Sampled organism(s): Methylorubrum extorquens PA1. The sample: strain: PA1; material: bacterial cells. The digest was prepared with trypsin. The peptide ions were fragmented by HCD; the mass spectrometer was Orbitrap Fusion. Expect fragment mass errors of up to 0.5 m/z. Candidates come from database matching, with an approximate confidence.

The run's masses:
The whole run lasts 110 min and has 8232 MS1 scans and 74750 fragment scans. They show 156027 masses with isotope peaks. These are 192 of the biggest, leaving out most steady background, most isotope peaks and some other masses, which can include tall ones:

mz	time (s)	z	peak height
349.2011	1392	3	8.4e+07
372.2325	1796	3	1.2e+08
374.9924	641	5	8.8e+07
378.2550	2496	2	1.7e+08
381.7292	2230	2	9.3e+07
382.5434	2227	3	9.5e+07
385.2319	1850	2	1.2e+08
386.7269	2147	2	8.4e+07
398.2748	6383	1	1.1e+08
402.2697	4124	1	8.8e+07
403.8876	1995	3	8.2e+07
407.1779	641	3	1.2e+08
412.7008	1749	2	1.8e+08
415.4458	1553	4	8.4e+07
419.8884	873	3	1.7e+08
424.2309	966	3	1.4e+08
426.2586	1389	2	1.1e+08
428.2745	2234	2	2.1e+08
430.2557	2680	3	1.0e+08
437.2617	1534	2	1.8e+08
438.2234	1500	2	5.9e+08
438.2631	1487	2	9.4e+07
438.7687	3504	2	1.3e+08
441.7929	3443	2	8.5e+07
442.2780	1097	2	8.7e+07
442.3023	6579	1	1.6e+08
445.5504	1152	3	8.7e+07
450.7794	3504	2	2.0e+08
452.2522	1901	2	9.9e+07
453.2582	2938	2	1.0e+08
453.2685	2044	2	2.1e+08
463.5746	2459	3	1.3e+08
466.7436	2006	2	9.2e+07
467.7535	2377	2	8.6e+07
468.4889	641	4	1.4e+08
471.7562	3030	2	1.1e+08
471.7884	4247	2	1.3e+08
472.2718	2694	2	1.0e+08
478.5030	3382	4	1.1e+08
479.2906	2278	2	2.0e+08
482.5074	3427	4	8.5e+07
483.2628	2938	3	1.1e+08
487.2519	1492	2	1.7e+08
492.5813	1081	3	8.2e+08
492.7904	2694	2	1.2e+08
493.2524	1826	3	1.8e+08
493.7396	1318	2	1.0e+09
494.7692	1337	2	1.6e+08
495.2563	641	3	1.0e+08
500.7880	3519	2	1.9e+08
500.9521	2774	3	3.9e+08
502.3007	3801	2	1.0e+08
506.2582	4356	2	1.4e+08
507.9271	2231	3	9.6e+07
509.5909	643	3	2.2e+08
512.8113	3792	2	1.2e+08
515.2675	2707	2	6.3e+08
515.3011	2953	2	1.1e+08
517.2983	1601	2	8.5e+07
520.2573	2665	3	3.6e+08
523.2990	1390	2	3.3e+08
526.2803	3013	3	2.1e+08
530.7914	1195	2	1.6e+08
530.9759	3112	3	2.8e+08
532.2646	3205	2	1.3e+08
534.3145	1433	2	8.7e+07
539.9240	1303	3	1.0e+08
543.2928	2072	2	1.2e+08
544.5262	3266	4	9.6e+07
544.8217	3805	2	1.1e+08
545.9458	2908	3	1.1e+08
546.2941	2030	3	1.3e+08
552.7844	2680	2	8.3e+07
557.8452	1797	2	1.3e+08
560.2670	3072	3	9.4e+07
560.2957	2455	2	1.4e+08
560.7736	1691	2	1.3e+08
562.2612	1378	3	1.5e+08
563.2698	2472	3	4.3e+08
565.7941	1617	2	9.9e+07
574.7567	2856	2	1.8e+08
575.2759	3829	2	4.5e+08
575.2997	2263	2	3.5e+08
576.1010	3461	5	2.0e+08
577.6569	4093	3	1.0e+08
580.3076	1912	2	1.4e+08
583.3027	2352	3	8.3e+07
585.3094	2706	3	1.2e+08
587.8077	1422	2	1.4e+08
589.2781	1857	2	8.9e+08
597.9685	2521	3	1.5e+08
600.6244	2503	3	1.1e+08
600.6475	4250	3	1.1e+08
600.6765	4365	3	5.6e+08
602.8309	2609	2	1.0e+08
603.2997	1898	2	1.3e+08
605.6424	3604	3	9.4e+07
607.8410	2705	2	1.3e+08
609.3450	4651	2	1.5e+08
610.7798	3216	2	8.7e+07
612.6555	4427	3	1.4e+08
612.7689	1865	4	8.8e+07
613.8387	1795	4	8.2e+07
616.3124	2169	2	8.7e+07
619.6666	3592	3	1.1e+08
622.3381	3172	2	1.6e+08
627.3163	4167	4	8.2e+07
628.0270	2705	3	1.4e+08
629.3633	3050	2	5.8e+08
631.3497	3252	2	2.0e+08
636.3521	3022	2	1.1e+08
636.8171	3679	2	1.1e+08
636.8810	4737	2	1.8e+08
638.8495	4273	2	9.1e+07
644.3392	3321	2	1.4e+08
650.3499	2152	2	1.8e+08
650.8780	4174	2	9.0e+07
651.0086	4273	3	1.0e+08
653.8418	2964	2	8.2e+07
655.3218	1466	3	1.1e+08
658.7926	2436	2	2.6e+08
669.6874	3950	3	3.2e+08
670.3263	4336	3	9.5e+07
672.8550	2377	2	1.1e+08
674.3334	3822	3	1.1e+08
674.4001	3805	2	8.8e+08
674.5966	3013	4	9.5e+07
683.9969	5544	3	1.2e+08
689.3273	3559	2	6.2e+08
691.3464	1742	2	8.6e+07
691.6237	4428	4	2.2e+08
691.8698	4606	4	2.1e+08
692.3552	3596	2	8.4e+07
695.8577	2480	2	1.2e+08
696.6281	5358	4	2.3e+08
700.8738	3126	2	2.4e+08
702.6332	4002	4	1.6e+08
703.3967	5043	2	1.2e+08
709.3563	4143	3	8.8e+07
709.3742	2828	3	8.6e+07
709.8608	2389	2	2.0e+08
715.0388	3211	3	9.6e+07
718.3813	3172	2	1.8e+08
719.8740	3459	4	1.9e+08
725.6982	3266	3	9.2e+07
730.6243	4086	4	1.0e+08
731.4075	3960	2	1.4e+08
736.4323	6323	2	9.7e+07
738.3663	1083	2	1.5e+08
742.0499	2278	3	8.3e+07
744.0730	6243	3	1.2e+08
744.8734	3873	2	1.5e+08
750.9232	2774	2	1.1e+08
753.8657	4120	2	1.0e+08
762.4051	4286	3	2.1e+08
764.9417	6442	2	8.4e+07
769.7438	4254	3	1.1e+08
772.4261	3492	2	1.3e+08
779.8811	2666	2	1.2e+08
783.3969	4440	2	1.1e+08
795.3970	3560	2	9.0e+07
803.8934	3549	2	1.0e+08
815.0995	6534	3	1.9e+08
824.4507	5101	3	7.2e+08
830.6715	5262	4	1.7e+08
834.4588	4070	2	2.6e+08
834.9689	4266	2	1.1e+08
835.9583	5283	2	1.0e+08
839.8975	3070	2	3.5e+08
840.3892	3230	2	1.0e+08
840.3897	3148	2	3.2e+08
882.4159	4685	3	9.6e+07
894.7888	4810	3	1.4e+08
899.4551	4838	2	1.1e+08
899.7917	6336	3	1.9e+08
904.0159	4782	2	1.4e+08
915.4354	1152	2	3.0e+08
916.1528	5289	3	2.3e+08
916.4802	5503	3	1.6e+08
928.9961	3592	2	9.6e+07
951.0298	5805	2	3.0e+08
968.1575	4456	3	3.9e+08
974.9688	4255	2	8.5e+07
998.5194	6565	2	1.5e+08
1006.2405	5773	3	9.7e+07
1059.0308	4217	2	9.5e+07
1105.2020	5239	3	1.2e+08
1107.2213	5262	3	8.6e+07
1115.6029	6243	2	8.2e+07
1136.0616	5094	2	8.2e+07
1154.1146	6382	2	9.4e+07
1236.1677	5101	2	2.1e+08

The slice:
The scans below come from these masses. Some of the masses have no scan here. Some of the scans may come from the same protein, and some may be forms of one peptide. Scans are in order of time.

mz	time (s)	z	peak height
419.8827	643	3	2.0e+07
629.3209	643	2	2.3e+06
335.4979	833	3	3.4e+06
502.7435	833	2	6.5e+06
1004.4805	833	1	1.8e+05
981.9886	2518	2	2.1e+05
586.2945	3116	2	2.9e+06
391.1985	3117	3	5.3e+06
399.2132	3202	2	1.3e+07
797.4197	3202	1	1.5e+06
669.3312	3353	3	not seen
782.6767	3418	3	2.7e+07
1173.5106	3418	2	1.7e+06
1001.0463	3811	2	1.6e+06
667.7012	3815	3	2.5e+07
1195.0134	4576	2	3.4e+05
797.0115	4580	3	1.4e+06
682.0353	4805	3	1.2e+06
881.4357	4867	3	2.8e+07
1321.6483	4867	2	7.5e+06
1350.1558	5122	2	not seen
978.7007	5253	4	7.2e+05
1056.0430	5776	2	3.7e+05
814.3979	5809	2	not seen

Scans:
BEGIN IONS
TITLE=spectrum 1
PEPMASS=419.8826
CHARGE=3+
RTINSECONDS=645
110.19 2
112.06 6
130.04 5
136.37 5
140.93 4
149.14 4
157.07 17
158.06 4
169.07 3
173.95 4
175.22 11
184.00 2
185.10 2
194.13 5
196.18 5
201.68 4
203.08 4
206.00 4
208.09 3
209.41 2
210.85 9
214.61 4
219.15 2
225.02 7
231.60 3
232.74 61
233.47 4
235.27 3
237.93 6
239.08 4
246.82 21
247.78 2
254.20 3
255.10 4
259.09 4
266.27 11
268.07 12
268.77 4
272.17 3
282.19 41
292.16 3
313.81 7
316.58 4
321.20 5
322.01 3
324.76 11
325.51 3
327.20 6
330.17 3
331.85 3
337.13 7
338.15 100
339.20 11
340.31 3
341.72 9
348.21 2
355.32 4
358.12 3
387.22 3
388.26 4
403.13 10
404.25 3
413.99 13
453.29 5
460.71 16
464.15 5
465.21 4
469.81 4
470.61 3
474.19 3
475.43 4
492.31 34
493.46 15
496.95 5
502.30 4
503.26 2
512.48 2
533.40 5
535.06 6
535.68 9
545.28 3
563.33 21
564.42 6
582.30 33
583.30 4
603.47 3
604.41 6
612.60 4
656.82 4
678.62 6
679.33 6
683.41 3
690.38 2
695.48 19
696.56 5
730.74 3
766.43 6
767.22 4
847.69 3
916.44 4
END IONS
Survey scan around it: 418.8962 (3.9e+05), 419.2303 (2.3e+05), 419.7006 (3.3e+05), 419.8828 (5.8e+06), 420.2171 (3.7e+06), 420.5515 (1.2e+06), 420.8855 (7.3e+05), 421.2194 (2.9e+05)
Labelled peaks:
- 110.19: Imm-H
- 157.07: y1-18
- 175.22: y1
- 246.82: b4^2+
- 254.20: b2
- 282.19: b5^2+
- 338.15: y2
- 355.32: b3
- 403.13: b7^2+
- 413.99: prec-18^3+
- 453.29: y3
- 460.71: b8^2+
- 492.31: b4
- 493.46: b4 isotope
- 563.33: b5
- 564.42: b5 isotope
- 582.30: y4
- 583.30: y4 isotope
- 695.48: y5
- 696.56: y5 isotope
- 766.43: y6
Best candidate: PRTHAIEDYR
Match confidence: very high
Alternative assignments: -
Source protein: Elongation factor G (fusA, A9W4P8, Methylorubrum extorquens)

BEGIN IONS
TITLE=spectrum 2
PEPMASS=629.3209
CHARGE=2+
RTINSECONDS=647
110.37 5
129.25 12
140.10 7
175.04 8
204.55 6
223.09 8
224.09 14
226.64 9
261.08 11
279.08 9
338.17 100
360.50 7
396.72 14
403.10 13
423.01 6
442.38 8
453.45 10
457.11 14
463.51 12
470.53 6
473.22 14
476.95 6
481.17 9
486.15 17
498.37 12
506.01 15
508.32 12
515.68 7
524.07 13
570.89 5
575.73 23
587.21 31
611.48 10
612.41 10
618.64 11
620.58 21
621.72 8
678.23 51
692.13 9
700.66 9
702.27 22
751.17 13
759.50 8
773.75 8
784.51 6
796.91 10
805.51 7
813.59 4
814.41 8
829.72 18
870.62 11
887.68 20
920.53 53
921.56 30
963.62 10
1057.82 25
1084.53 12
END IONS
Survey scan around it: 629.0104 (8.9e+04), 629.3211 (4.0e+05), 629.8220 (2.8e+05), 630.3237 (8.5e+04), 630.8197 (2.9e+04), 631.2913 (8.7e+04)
The same neutral mass as scan 1, at another charge and at about the same time. Recurring here: that scan's y1, y2 and y3.
Labelled peaks:
- 175.04: y1
- 338.17: y2
- 453.45: y3
- 620.58: prec-18^2+
- 678.23: y5-17
- 805.51: b7
- 920.53: b8
- 921.56: b8 isotope
Best candidate: PRTHAIEDYR
Match confidence: moderate
Alternative assignments: -
Source protein: Elongation factor G (fusA, A9W4P8, Methylorubrum extorquens), if the peptide is right

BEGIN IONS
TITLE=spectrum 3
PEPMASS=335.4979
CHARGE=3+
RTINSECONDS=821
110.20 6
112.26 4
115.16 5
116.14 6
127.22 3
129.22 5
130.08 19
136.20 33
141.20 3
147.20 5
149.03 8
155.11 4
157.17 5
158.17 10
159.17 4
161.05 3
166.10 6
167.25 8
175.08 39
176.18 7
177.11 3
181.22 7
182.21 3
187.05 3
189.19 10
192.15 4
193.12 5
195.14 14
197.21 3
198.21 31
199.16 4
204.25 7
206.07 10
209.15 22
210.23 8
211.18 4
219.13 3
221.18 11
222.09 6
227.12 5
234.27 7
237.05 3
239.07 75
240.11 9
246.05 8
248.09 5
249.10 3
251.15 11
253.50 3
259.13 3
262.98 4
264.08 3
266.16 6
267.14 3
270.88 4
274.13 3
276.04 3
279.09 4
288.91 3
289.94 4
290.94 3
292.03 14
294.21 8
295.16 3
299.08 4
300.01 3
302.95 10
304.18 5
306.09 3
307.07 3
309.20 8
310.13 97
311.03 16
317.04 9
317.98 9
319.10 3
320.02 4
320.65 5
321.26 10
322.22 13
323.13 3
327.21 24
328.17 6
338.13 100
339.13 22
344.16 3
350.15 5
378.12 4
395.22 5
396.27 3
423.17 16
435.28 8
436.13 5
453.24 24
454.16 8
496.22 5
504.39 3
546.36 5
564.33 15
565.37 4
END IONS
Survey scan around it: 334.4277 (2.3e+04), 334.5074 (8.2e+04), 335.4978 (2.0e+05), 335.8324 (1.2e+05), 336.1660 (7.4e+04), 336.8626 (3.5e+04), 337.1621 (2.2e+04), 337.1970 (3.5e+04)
Against scan 1, the neutral mass is about 253.15 Da lighter. Recurring here: scan 1's y1, y2 and y3. Shifted by that mass: that scan's b4 to 239.07 (b2 here), b5 to 310.13 (b3 here).
Labelled peaks:
- 136.20: Imm-Y
- 175.08: y1
- 239.07: b2
- 292.03: b3-18 or y4^2+
- 310.13: b3
- 338.13: y2
- 423.17: b4
- 453.24: y3
- 454.16: y3 isotope
Best candidate: THAIEDYR
Match confidence: very high
Alternative assignments: -
Source protein: Elongation factor G (fusA, A9W4P8, Methylorubrum extorquens)

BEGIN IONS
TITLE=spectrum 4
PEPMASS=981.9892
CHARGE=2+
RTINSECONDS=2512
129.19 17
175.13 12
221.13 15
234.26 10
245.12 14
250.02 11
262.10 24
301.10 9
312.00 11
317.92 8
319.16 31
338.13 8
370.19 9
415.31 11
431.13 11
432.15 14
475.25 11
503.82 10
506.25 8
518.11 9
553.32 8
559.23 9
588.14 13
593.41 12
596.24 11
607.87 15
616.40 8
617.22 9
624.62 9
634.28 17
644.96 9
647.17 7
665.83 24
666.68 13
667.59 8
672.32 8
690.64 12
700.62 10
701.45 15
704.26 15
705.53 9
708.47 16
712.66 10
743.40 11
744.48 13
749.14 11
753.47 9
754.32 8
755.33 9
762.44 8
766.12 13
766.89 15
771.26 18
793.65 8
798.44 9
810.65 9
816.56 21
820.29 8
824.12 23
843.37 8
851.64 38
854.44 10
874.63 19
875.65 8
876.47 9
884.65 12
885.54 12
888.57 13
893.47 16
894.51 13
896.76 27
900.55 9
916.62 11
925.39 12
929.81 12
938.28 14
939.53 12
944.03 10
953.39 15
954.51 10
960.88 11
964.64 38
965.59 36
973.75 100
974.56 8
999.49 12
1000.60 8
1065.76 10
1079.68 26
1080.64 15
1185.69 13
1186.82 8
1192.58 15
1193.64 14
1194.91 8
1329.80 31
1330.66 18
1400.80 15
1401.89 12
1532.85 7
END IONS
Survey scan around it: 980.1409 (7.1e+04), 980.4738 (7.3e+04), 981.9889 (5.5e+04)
Labelled peaks:
- 175.13: y1
- 234.26: a2
- 245.12: b2-17
- 262.10: b2
- 301.10: b3-18
- 319.16: b3
- 415.31: b4-17
- 432.15: b4
- 506.25: y4
- 616.40: b6-18
- 617.22: b6-17
- 634.28: b6
- 708.47: y6
- 743.40: a7
- 753.47: b7-18
- 771.26: b7
- 851.64: y16^2+
- 876.47: y8-17
- 884.65: b8
- 893.47: y8
- 964.64: y9
- 999.49: b9
- 1000.60: b9 isotope
- 1079.68: y10
- 1080.64: y10 isotope
- 1192.58: y11
- 1193.64: y11 isotope
- 1329.80: y12
- 1330.66: y12 isotope
- 1400.80: y13
- 1401.89: y13 isotope
Best candidate: NFGIMAHIDAGKTTTTER
Match confidence: very high
Alternative assignments: -
Source protein: Elongation factor G (fusA, A9W4P8, Methylorubrum extorquens)

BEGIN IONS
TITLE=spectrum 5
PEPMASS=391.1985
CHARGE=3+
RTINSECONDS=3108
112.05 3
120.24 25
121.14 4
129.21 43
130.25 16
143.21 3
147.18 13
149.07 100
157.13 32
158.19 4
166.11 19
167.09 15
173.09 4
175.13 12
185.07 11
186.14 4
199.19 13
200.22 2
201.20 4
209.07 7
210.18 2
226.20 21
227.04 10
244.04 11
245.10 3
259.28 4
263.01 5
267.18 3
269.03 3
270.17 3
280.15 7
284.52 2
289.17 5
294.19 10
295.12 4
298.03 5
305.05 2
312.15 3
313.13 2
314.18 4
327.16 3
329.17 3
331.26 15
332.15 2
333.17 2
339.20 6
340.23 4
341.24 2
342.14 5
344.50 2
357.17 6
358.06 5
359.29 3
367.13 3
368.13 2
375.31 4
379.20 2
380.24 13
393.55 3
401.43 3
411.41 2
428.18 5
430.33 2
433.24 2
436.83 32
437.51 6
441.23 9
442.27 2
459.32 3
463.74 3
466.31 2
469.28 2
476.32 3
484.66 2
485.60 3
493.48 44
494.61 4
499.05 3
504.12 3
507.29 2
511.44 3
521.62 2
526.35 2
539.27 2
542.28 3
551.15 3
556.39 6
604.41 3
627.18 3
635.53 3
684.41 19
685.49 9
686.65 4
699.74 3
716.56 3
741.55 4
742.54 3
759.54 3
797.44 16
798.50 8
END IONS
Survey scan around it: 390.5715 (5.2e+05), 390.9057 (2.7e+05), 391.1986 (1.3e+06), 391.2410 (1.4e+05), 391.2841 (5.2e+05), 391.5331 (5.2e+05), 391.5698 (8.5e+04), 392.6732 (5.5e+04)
Labelled peaks:
- 120.24: Imm-F
- 129.21: y1-18
- 147.18: y1
- 294.19: y2
- 441.23: y3
- 442.27: y3 isotope
- 556.39: y4
- 684.41: y6
- 685.49: y6 isotope
- 797.44: y7
- 798.50: y7 isotope
Best candidate: MDKIGADFFK
Match confidence: very high
Alternative assignments: -
Source protein: Elongation factor G (fusA, A9W4P8, Methylorubrum extorquens)

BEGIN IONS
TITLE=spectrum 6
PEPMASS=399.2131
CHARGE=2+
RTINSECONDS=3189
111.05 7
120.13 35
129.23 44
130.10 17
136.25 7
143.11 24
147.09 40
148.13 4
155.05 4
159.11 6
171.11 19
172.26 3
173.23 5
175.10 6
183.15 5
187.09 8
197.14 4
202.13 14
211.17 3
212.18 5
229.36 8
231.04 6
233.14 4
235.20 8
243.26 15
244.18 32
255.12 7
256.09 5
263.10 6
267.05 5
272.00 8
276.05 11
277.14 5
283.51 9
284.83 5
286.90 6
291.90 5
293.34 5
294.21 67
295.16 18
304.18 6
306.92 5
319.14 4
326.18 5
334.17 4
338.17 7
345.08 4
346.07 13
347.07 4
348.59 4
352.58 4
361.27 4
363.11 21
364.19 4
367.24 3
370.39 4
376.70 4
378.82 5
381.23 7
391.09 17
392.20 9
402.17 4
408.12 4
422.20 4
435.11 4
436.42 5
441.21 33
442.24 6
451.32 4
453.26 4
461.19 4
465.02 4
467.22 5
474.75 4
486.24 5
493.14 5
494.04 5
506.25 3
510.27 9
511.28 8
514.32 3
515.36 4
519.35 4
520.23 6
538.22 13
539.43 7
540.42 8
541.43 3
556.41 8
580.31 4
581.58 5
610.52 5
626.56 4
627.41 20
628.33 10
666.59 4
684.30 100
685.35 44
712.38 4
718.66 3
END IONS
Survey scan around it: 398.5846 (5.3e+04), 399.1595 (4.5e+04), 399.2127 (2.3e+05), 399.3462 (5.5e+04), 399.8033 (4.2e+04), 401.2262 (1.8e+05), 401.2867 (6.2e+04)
Relative to scan 5, this peptide measures about 374.16 Da lighter. Shared peaks include scan 5's y1, y2, y3 and y6.
Labelled peaks:
- 120.13: Imm-F
- 143.11: a2
- 147.09: y1
- 171.11: b2
- 294.21: y2
- 441.21: y3
- 442.24: y3 isotope
- 486.24: b5-18
- 538.22: y4-18
- 627.41: y5
- 628.33: y5 isotope
- 684.30: y6
- 685.35: y6 isotope
Best candidate: IGADFFK
Match confidence: very high
Alternative assignments: -
Source protein: Elongation factor G (fusA, A9W4P8, Methylorubrum extorquens)

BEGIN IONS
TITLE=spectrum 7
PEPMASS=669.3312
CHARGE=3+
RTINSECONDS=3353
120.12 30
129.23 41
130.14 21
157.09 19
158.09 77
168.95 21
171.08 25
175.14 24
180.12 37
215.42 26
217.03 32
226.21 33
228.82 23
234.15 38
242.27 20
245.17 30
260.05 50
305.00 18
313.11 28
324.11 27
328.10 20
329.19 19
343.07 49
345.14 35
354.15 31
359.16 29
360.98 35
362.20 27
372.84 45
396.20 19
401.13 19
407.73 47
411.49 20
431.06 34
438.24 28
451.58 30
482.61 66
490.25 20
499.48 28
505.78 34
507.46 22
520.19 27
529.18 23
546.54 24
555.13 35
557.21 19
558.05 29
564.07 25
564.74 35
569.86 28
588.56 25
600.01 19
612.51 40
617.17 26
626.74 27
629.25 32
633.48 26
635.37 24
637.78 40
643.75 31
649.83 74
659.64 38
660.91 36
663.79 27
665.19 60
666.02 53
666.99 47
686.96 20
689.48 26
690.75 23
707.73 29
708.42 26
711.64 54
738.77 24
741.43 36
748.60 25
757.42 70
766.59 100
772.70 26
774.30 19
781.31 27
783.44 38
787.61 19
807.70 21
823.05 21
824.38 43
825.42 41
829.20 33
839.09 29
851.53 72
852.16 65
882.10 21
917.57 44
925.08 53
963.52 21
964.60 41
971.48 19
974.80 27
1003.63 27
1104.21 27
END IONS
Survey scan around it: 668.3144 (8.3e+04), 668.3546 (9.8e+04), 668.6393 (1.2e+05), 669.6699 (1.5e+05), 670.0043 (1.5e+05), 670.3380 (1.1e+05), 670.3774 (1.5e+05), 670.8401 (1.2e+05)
Against scan 4, this peptide measures about 43.01 Da heavier. Shared peaks include scan 4's y1, y6, y9 and y16^2+. Moved by the same mass: that scan's b2 to 305.00.
Labelled peaks:
- 120.12: Imm-F
- 157.09: y1-18
- 158.09: b1
- 175.14: y1
- 305.00: b2
- 407.73: b7^2+
- 482.61: y9^2+
- 557.21: b10^2+
- 617.17: y17^3+
- 649.83: b12^2+
- 665.19: y12^2+
- 708.42: y6
- 766.59: y14^2+
- 823.05: y15^2+
- 851.53: y16^2+
- 925.08: y17^2+
- 964.60: y9
Best candidate: [Carbamyl]-NFGIMAHIDAGKTTTTER
Match confidence: high
Alternative assignments: -
Source protein: Elongation factor G (fusA, A9W4P8, Methylorubrum extorquens)

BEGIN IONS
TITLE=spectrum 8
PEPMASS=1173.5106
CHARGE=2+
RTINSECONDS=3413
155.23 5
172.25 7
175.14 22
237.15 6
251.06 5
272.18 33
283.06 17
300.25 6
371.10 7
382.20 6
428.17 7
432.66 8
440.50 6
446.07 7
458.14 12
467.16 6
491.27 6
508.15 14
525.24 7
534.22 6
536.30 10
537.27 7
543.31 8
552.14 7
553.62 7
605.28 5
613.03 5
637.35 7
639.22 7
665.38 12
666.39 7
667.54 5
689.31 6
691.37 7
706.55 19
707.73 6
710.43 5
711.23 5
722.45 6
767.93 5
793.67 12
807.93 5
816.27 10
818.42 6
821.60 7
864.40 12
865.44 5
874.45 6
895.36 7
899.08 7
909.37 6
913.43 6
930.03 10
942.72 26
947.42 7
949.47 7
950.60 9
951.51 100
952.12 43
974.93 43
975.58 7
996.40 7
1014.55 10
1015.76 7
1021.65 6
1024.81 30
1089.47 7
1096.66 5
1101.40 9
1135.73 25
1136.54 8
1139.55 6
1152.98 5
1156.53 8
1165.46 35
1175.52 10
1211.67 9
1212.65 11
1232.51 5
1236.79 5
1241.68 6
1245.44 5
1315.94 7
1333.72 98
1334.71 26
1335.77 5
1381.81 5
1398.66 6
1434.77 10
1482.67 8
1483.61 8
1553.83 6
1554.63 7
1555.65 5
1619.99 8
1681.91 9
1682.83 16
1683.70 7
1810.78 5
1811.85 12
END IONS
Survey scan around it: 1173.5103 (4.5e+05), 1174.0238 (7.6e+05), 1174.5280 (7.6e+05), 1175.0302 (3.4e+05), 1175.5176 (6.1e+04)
Labelled peaks:
- 175.14: y1
- 272.18: a3
- 300.25: b3
- 536.30: b5
- 543.31: y4-18
- 637.35: a6
- 665.38: b6
- 689.31: y5
- 691.37: y10^2+
- 722.45: b7
- 818.42: y6
- 864.40: b9
- 865.44: b9 isotope
- 947.42: b10-18
- 949.47: y7
- 1096.66: b11
- 1165.46: prec-17^2+
- 1211.67: b12
- 1232.51: y9-18
- 1482.67: y11
- 1483.61: y11 isotope
- 1681.91: y14
- 1810.78: y15
Best candidate: IGEVHEGAATMDWMEQEQER
Match confidence: very high
Alternative assignments: -
Source protein: Elongation factor G (fusA, A9W4P8, Methylorubrum extorquens)

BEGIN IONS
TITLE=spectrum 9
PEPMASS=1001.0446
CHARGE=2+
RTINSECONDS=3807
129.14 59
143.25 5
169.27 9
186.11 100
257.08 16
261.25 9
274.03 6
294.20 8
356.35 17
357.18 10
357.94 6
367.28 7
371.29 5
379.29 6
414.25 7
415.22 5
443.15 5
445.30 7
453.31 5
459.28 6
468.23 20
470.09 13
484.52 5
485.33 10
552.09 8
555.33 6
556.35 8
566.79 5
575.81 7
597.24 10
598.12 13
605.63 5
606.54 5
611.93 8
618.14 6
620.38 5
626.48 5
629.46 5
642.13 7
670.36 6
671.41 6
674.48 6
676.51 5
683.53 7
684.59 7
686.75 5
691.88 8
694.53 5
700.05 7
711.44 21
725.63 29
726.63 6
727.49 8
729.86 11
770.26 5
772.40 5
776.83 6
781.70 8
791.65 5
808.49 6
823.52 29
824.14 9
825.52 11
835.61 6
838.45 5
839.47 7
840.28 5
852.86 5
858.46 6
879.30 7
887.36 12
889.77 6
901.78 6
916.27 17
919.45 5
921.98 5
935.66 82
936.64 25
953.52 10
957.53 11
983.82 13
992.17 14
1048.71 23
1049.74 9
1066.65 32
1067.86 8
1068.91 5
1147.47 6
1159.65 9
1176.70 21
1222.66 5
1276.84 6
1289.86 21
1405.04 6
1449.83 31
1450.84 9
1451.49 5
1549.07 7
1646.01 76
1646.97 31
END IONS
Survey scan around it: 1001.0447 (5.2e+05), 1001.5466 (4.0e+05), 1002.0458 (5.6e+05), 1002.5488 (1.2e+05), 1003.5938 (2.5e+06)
Labelled peaks:
- 129.14: y1-18
- 143.25: a2
- 294.20: y2
- 356.35: b4
- 453.31: b5
- 468.23: y4 or y9^2+
- 597.24: y5
- 684.59: a7
- 694.53: b7-18
- 725.63: y13^2+ or y7
- 808.49: b8-17
- 823.52: y15^2+
- 825.52: b8
- 838.45: y8
- 916.27: y17^2+
- 935.66: y9
- 953.52: b9
- 992.17: prec-18^2+
- 1048.71: y10
- 1066.65: b10
- 1159.65: y11-17
- 1176.70: y11
- 1276.84: b12
- 1289.86: y12
- 1405.04: b14
- 1449.83: y13
- 1450.84: y13 isotope
- 1549.07: y14
- 1646.01: y15
- 1646.97: y15 isotope
Best candidate: VAGKPVC[Carbamidomethyl]LQLPIGAESSFK
Match confidence: very high
Alternative assignments: -
Source protein: Elongation factor G (fusA, A9W4P8, Methylorubrum extorquens)

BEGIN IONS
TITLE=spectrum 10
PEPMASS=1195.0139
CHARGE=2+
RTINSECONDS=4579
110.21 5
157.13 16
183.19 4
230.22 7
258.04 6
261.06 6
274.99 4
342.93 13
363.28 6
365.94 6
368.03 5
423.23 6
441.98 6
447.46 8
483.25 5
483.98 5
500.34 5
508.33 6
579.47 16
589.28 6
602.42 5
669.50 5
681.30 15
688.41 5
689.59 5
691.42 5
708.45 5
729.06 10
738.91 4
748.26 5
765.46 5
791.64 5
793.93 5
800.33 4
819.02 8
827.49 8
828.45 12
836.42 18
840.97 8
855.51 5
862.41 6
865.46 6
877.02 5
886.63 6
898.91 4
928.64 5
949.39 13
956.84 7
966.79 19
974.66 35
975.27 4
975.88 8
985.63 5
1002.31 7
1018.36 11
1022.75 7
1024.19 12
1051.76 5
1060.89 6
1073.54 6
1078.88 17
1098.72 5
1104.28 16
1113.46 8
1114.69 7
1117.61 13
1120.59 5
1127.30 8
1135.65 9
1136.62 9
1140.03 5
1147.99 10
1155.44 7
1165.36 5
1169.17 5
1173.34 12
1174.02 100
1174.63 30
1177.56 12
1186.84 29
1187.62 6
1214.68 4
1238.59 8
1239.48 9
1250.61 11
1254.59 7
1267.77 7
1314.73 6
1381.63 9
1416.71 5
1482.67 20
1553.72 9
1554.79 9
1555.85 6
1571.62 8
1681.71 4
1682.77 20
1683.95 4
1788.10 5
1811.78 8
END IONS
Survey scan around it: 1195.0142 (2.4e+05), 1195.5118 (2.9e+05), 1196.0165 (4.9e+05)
Against scan 8, the neutral mass is about 43.01 Da heavier. The peaks in common include scan 8's y7, y11 and y14. Shifted by that mass: scan 8's b5 to 579.47, b6 to 708.45, b7 to 765.46, b12 to 1254.59.
Labelled peaks:
- 110.21: Imm-H
- 157.13: b1
- 579.47: b5
- 708.45: b6
- 765.46: b7
- 800.33: y6-18
- 836.42: b8
- 949.39: y7
- 974.66: y16^2+
- 1024.19: y17^2+
- 1135.65: y8
- 1250.61: y9
- 1254.59: b12
- 1381.63: y10
- 1482.67: y11
- 1553.72: y12
- 1554.79: y12 isotope
- 1571.62: b14
- 1681.71: y14
- 1682.77: b15-18
- 1683.95: b15-18 isotope
- 1811.78: b16-17
Best candidate: [Carbamyl]-IGEVHEGAATMDWMEQEQER
Match confidence: high
Alternative assignments: -
Source protein: Elongation factor G (fusA, A9W4P8, Methylorubrum extorquens)

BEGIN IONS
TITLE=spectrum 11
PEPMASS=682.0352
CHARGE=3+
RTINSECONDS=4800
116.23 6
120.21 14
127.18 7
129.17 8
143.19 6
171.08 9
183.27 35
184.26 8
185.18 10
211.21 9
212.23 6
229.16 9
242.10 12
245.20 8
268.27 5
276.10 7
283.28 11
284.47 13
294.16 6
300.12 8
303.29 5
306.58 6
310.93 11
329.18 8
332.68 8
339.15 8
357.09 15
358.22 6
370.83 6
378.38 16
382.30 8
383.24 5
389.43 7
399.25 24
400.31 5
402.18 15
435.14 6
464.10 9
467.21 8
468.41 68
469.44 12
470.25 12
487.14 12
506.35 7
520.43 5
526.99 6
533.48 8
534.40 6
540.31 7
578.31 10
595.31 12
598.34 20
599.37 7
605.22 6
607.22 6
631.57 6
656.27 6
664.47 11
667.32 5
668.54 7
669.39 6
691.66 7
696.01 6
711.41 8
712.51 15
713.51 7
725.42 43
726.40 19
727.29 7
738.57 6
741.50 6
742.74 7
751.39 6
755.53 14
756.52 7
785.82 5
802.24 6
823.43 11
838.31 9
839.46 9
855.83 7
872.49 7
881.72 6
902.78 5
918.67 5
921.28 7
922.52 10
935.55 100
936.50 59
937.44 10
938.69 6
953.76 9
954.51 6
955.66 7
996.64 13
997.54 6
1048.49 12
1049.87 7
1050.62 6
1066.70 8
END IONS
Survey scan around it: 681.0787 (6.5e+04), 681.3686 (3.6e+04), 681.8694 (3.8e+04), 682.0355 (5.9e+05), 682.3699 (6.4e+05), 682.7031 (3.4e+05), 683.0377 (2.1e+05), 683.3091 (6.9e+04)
Labelled peaks: none
Best candidate: unassigned

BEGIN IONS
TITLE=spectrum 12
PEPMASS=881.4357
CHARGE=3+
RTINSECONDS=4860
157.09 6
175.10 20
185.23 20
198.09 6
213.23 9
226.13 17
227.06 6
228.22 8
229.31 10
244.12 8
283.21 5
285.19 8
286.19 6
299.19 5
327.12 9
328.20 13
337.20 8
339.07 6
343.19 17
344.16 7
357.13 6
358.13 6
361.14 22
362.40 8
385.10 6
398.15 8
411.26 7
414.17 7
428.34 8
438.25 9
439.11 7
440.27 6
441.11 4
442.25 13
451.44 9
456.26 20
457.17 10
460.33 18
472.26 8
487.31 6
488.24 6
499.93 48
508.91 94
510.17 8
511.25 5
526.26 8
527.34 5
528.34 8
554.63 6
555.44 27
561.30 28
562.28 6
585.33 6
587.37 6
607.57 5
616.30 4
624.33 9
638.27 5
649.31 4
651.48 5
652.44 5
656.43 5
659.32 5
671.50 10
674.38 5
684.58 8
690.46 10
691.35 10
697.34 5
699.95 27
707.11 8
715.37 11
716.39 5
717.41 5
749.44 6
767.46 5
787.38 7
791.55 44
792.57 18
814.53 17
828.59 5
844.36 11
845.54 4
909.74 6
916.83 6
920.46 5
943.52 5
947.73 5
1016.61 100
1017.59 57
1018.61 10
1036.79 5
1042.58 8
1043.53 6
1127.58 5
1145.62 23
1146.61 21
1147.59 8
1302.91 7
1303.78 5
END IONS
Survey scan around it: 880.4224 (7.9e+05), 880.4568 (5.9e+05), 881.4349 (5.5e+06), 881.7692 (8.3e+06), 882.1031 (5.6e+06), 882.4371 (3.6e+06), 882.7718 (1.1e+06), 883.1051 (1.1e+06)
Labelled peaks:
- 175.10: y1
- 185.23: a2
- 213.23: b2
- 328.20: b3
- 343.19: y2-18
- 361.14: y2
- 385.10: b4
- 428.34: a5
- 438.25: b5-18
- 442.25: y3-18
- 456.26: b5
- 460.33: y3
- 508.91: y8^2+
- 555.44: b6
- 561.30: y4
- 562.28: y4 isotope
- 671.50: b13^2+
- 690.46: y5
- 697.34: b7-18
- 699.95: b14^2+
- 715.37: b7 or y12^2+
- 749.44: b15^2+
- 791.55: y6
- 792.57: y6 isotope
- 814.53: b8
- 1016.61: y8
- 1017.59: y8 isotope
- 1042.58: b10
- 1043.53: b10 isotope
- 1127.58: y9-18
- 1145.62: y9
Best candidate: VLDGAVC[Carbamidomethyl]VLDGNQGVEPQTETVWR
Match confidence: very high
Alternative assignments: -
Source protein: Elongation factor G (fusA, A9W4P8, Methylorubrum extorquens)

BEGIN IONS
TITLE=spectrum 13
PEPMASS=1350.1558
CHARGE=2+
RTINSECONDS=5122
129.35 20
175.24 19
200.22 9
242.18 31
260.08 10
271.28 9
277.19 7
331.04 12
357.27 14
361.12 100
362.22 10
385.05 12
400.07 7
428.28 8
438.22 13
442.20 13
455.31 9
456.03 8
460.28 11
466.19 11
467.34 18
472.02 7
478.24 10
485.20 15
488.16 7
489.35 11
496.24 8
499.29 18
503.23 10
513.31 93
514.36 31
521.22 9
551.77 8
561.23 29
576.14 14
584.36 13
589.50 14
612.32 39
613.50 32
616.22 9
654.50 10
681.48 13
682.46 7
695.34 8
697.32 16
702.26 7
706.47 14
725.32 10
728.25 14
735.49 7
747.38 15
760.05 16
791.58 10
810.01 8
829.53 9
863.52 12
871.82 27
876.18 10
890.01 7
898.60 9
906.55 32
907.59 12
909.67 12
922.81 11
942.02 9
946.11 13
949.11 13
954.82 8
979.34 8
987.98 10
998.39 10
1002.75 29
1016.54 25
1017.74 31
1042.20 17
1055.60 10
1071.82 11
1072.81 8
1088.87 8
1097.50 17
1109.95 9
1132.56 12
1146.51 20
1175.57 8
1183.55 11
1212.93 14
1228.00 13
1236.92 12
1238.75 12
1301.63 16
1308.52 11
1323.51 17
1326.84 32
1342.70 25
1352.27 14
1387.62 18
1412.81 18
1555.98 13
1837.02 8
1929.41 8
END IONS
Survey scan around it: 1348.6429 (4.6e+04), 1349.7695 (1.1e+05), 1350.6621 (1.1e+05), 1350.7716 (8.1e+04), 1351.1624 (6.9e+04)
Against scan 12, this peptide measures about 57.01 Da heavier. Shared peaks include that scan's y1, y2, y3, y4, y6 and y8. Moved by the same mass: scan 12's b3 to 385.05, b4 to 442.20, b5 to 513.31, b6 to 612.32.
Labelled peaks:
- 175.24: y1
- 242.18: a2
- 357.27: a3
- 361.12: y2
- 362.22: y2 isotope
- 385.05: b3
- 442.20: b4
- 460.28: y3
- 485.20: a5
- 513.31: b5
- 514.36: b5 isotope
- 561.23: y4
- 584.36: a6
- 612.32: b6
- 791.58: y6
- 1016.54: y8
- 1301.63: y11
Best candidate: [Carbamidomethyl]-VLDGAVC[Carbamidomethyl]VLDGNQGVEPQTETVWR
Match confidence: moderate
Alternative assignments: -
Source protein: Elongation factor G (fusA, A9W4P8, Methylorubrum extorquens), if the peptide is right

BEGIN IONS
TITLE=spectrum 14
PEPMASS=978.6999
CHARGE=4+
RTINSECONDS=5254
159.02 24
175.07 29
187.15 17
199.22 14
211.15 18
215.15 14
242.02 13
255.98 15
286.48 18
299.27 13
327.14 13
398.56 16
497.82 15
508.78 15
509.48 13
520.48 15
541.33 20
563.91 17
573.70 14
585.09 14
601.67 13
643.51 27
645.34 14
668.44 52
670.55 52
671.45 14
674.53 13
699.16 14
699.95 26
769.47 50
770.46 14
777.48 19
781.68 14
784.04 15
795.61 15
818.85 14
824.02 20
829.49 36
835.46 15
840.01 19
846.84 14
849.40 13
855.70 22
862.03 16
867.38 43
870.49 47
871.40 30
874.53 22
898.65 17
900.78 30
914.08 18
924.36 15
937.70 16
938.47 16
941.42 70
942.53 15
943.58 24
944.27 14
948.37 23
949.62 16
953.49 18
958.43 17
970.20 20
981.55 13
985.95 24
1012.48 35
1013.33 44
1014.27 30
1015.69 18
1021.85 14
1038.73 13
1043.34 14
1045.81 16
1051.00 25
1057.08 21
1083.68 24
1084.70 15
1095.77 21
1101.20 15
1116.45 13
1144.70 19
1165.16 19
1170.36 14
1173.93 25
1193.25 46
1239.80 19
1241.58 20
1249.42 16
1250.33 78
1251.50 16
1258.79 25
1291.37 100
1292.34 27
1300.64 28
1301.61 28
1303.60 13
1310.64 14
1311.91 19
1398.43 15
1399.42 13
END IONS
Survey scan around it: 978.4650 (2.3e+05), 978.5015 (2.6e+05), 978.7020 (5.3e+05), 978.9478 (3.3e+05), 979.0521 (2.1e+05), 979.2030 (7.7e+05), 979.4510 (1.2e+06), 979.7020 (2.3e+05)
Labelled peaks:
- 159.02: Imm-W
- 175.07: y1
- 668.44: y4
- 769.47: y5
- 770.46: y5 isotope
- 829.49: b15^2+
- 867.38: b23^3+
- 870.49: y6
- 871.40: y6 isotope
- 941.42: y7
- 942.53: y7 isotope
- 1012.48: y8
- 1291.37: b23-18^2+
Best candidate: IGEVHEGAATMDWMEQEQERGITITSAATTC[Carbamidomethyl]FWR
Match confidence: high
Alternative assignments: -
Source protein: Elongation factor G (fusA, A9W4P8, Methylorubrum extorquens)

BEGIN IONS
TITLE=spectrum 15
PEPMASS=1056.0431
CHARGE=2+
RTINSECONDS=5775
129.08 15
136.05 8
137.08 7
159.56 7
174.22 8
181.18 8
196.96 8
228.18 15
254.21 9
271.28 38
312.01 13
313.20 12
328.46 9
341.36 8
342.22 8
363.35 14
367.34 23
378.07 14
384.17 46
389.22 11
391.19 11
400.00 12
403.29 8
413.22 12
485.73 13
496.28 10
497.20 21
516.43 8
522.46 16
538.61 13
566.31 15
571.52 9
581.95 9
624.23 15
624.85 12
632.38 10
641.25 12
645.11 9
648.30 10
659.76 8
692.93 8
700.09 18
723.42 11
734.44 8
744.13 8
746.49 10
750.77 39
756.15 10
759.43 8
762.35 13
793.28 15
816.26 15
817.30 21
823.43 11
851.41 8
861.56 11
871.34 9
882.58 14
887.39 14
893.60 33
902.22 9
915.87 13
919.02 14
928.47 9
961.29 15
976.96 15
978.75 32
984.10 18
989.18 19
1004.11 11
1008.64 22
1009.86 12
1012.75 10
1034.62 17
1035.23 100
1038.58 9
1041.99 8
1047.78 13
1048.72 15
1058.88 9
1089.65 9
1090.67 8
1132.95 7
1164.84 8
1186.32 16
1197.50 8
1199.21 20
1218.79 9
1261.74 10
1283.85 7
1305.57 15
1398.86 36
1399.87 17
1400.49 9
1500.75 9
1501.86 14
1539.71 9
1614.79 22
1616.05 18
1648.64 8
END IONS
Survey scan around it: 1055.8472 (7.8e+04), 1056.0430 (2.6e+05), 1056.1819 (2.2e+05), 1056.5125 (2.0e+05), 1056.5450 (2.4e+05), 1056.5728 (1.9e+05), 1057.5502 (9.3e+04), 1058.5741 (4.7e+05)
Labelled peaks:
- 129.08: a1
- 254.21: b2-17
- 271.28: b2
- 367.34: b3-17
- 384.17: b3
- 403.29: y3
- 497.20: b4
- 700.09: y12^2+
- 746.49: y6
- 750.77: y13^2+
- 893.60: y7
- 1008.64: y8
- 1089.65: y9-18
- 1218.79: b11
- 1283.85: y11-18
- 1398.86: y12
- 1399.87: y12 isotope
- 1614.79: y14
Best candidate: [Carbamyl]-LNIIDTPGHVDFTIEVER
Match confidence: high
Alternative assignments: -
Source protein: Elongation factor G (fusA, A9W4P8, Methylorubrum extorquens)

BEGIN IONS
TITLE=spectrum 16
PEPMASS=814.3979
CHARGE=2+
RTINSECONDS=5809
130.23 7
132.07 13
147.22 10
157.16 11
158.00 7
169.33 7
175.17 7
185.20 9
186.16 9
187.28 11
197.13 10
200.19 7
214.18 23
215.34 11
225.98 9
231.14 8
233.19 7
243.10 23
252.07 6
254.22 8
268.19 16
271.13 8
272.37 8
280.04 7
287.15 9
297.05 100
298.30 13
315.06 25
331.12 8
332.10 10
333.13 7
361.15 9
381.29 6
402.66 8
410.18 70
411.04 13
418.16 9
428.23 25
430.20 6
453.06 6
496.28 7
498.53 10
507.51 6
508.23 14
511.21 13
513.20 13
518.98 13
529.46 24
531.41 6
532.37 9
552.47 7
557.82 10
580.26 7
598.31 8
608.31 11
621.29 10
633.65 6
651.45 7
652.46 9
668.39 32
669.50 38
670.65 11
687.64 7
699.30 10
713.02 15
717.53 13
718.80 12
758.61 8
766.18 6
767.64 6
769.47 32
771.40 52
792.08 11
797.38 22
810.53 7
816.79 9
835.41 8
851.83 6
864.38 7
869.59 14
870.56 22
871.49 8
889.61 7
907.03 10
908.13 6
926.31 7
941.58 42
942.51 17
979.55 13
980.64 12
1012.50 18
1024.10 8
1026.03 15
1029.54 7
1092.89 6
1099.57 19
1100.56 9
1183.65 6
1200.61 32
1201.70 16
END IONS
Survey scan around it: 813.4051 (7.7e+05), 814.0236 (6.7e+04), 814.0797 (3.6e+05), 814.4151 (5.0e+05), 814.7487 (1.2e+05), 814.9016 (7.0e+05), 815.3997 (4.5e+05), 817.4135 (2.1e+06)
Relative to scan 14, the neutral mass is about 2283.99 Da lighter. Shared peaks include scan 14's y1, y4, y5, y6, y7 and y8.
Labelled peaks:
- 157.16: y1-18
- 175.17: y1
- 186.16: a2
- 214.18: b2
- 287.15: a3
- 297.05: b3-18
- 315.06: b3
- 361.15: y2
- 410.18: b4-18
- 411.04: b4-18 isotope
- 428.23: b4
- 508.23: y3
- 511.21: b5-18
- 529.46: b5
- 598.31: b6-18
- 651.45: y4-17
- 668.39: y4
- 669.50: b7-18
- 670.65: b7-18 isotope
- 758.61: b8
- 769.47: y5
- 870.56: y6
- 871.49: y6 isotope
- 941.58: y7
- 1012.50: y8
- 1099.57: y9
- 1100.56: y9 isotope
- 1183.65: y10-17
- 1200.61: y10
- 1201.70: y10 isotope
Best candidate: [Carbamyl]-GITITSAATTC[Carbamidomethyl]FWR
Match confidence: high
Alternative assignments: -
Source protein: Elongation factor G (fusA, A9W4P8, Methylorubrum extorquens)

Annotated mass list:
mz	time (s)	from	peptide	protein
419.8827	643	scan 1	PRTHAIEDYR	fusA
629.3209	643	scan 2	PRTHAIEDYR (uncertain)	fusA, if the peptide is right
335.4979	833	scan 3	THAIEDYR	fusA
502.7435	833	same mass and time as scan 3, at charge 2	THAIEDYR	fusA
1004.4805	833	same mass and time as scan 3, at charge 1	THAIEDYR	fusA
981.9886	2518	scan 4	NFGIMAHIDAGKTTTTER	fusA
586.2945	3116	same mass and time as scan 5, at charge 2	MDKIGADFFK	fusA
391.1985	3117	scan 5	MDKIGADFFK	fusA
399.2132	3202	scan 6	IGADFFK	fusA
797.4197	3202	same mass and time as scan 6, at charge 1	IGADFFK	fusA
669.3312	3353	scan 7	[Carbamyl]-NFGIMAHIDAGKTTTTER	fusA
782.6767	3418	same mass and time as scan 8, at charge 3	IGEVHEGAATMDWMEQEQER	fusA
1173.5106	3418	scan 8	IGEVHEGAATMDWMEQEQER	fusA
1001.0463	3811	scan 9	VAGKPVC[Carbamidomethyl]LQLPIGAESSFK	fusA
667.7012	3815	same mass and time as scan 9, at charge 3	VAGKPVC[Carbamidomethyl]LQLPIGAESSFK	fusA
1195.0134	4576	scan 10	[Carbamyl]-IGEVHEGAATMDWMEQEQER	fusA
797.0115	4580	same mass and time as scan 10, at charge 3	[Carbamyl]-IGEVHEGAATMDWMEQEQER	fusA
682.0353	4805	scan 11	unknown	-
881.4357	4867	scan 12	VLDGAVC[Carbamidomethyl]VLDGNQGVEPQTETVWR	fusA
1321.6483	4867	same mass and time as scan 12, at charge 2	VLDGAVC[Carbamidomethyl]VLDGNQGVEPQTETVWR	fusA
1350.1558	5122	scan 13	[Carbamidomethyl]-VLDGAVC[Carbamidomethyl]VLDGNQGVEPQTETVWR (uncertain)	fusA, if the peptide is right
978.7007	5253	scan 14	IGEVHEGAATMDWMEQEQERGITITSAATTC[Carbamidomethyl]FWR	fusA
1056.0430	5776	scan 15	[Carbamyl]-LNIIDTPGHVDFTIEVER	fusA
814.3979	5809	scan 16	[Carbamyl]-GITITSAATTC[Carbamidomethyl]FWR	fusA

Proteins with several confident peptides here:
- Scans 1, 3, 4, 5, 6, 7, 8, 9, 10, 12, 14, 15 and 16: 11 peptides of Elongation factor G (fusA, A9W4P8, Methylorubrum extorquens). These scans cover residues 2-29, 40-73, 77-94, 98-121, 137-146 and 155-173 of its 691 residues. Scans 2 and 13 may belong here too.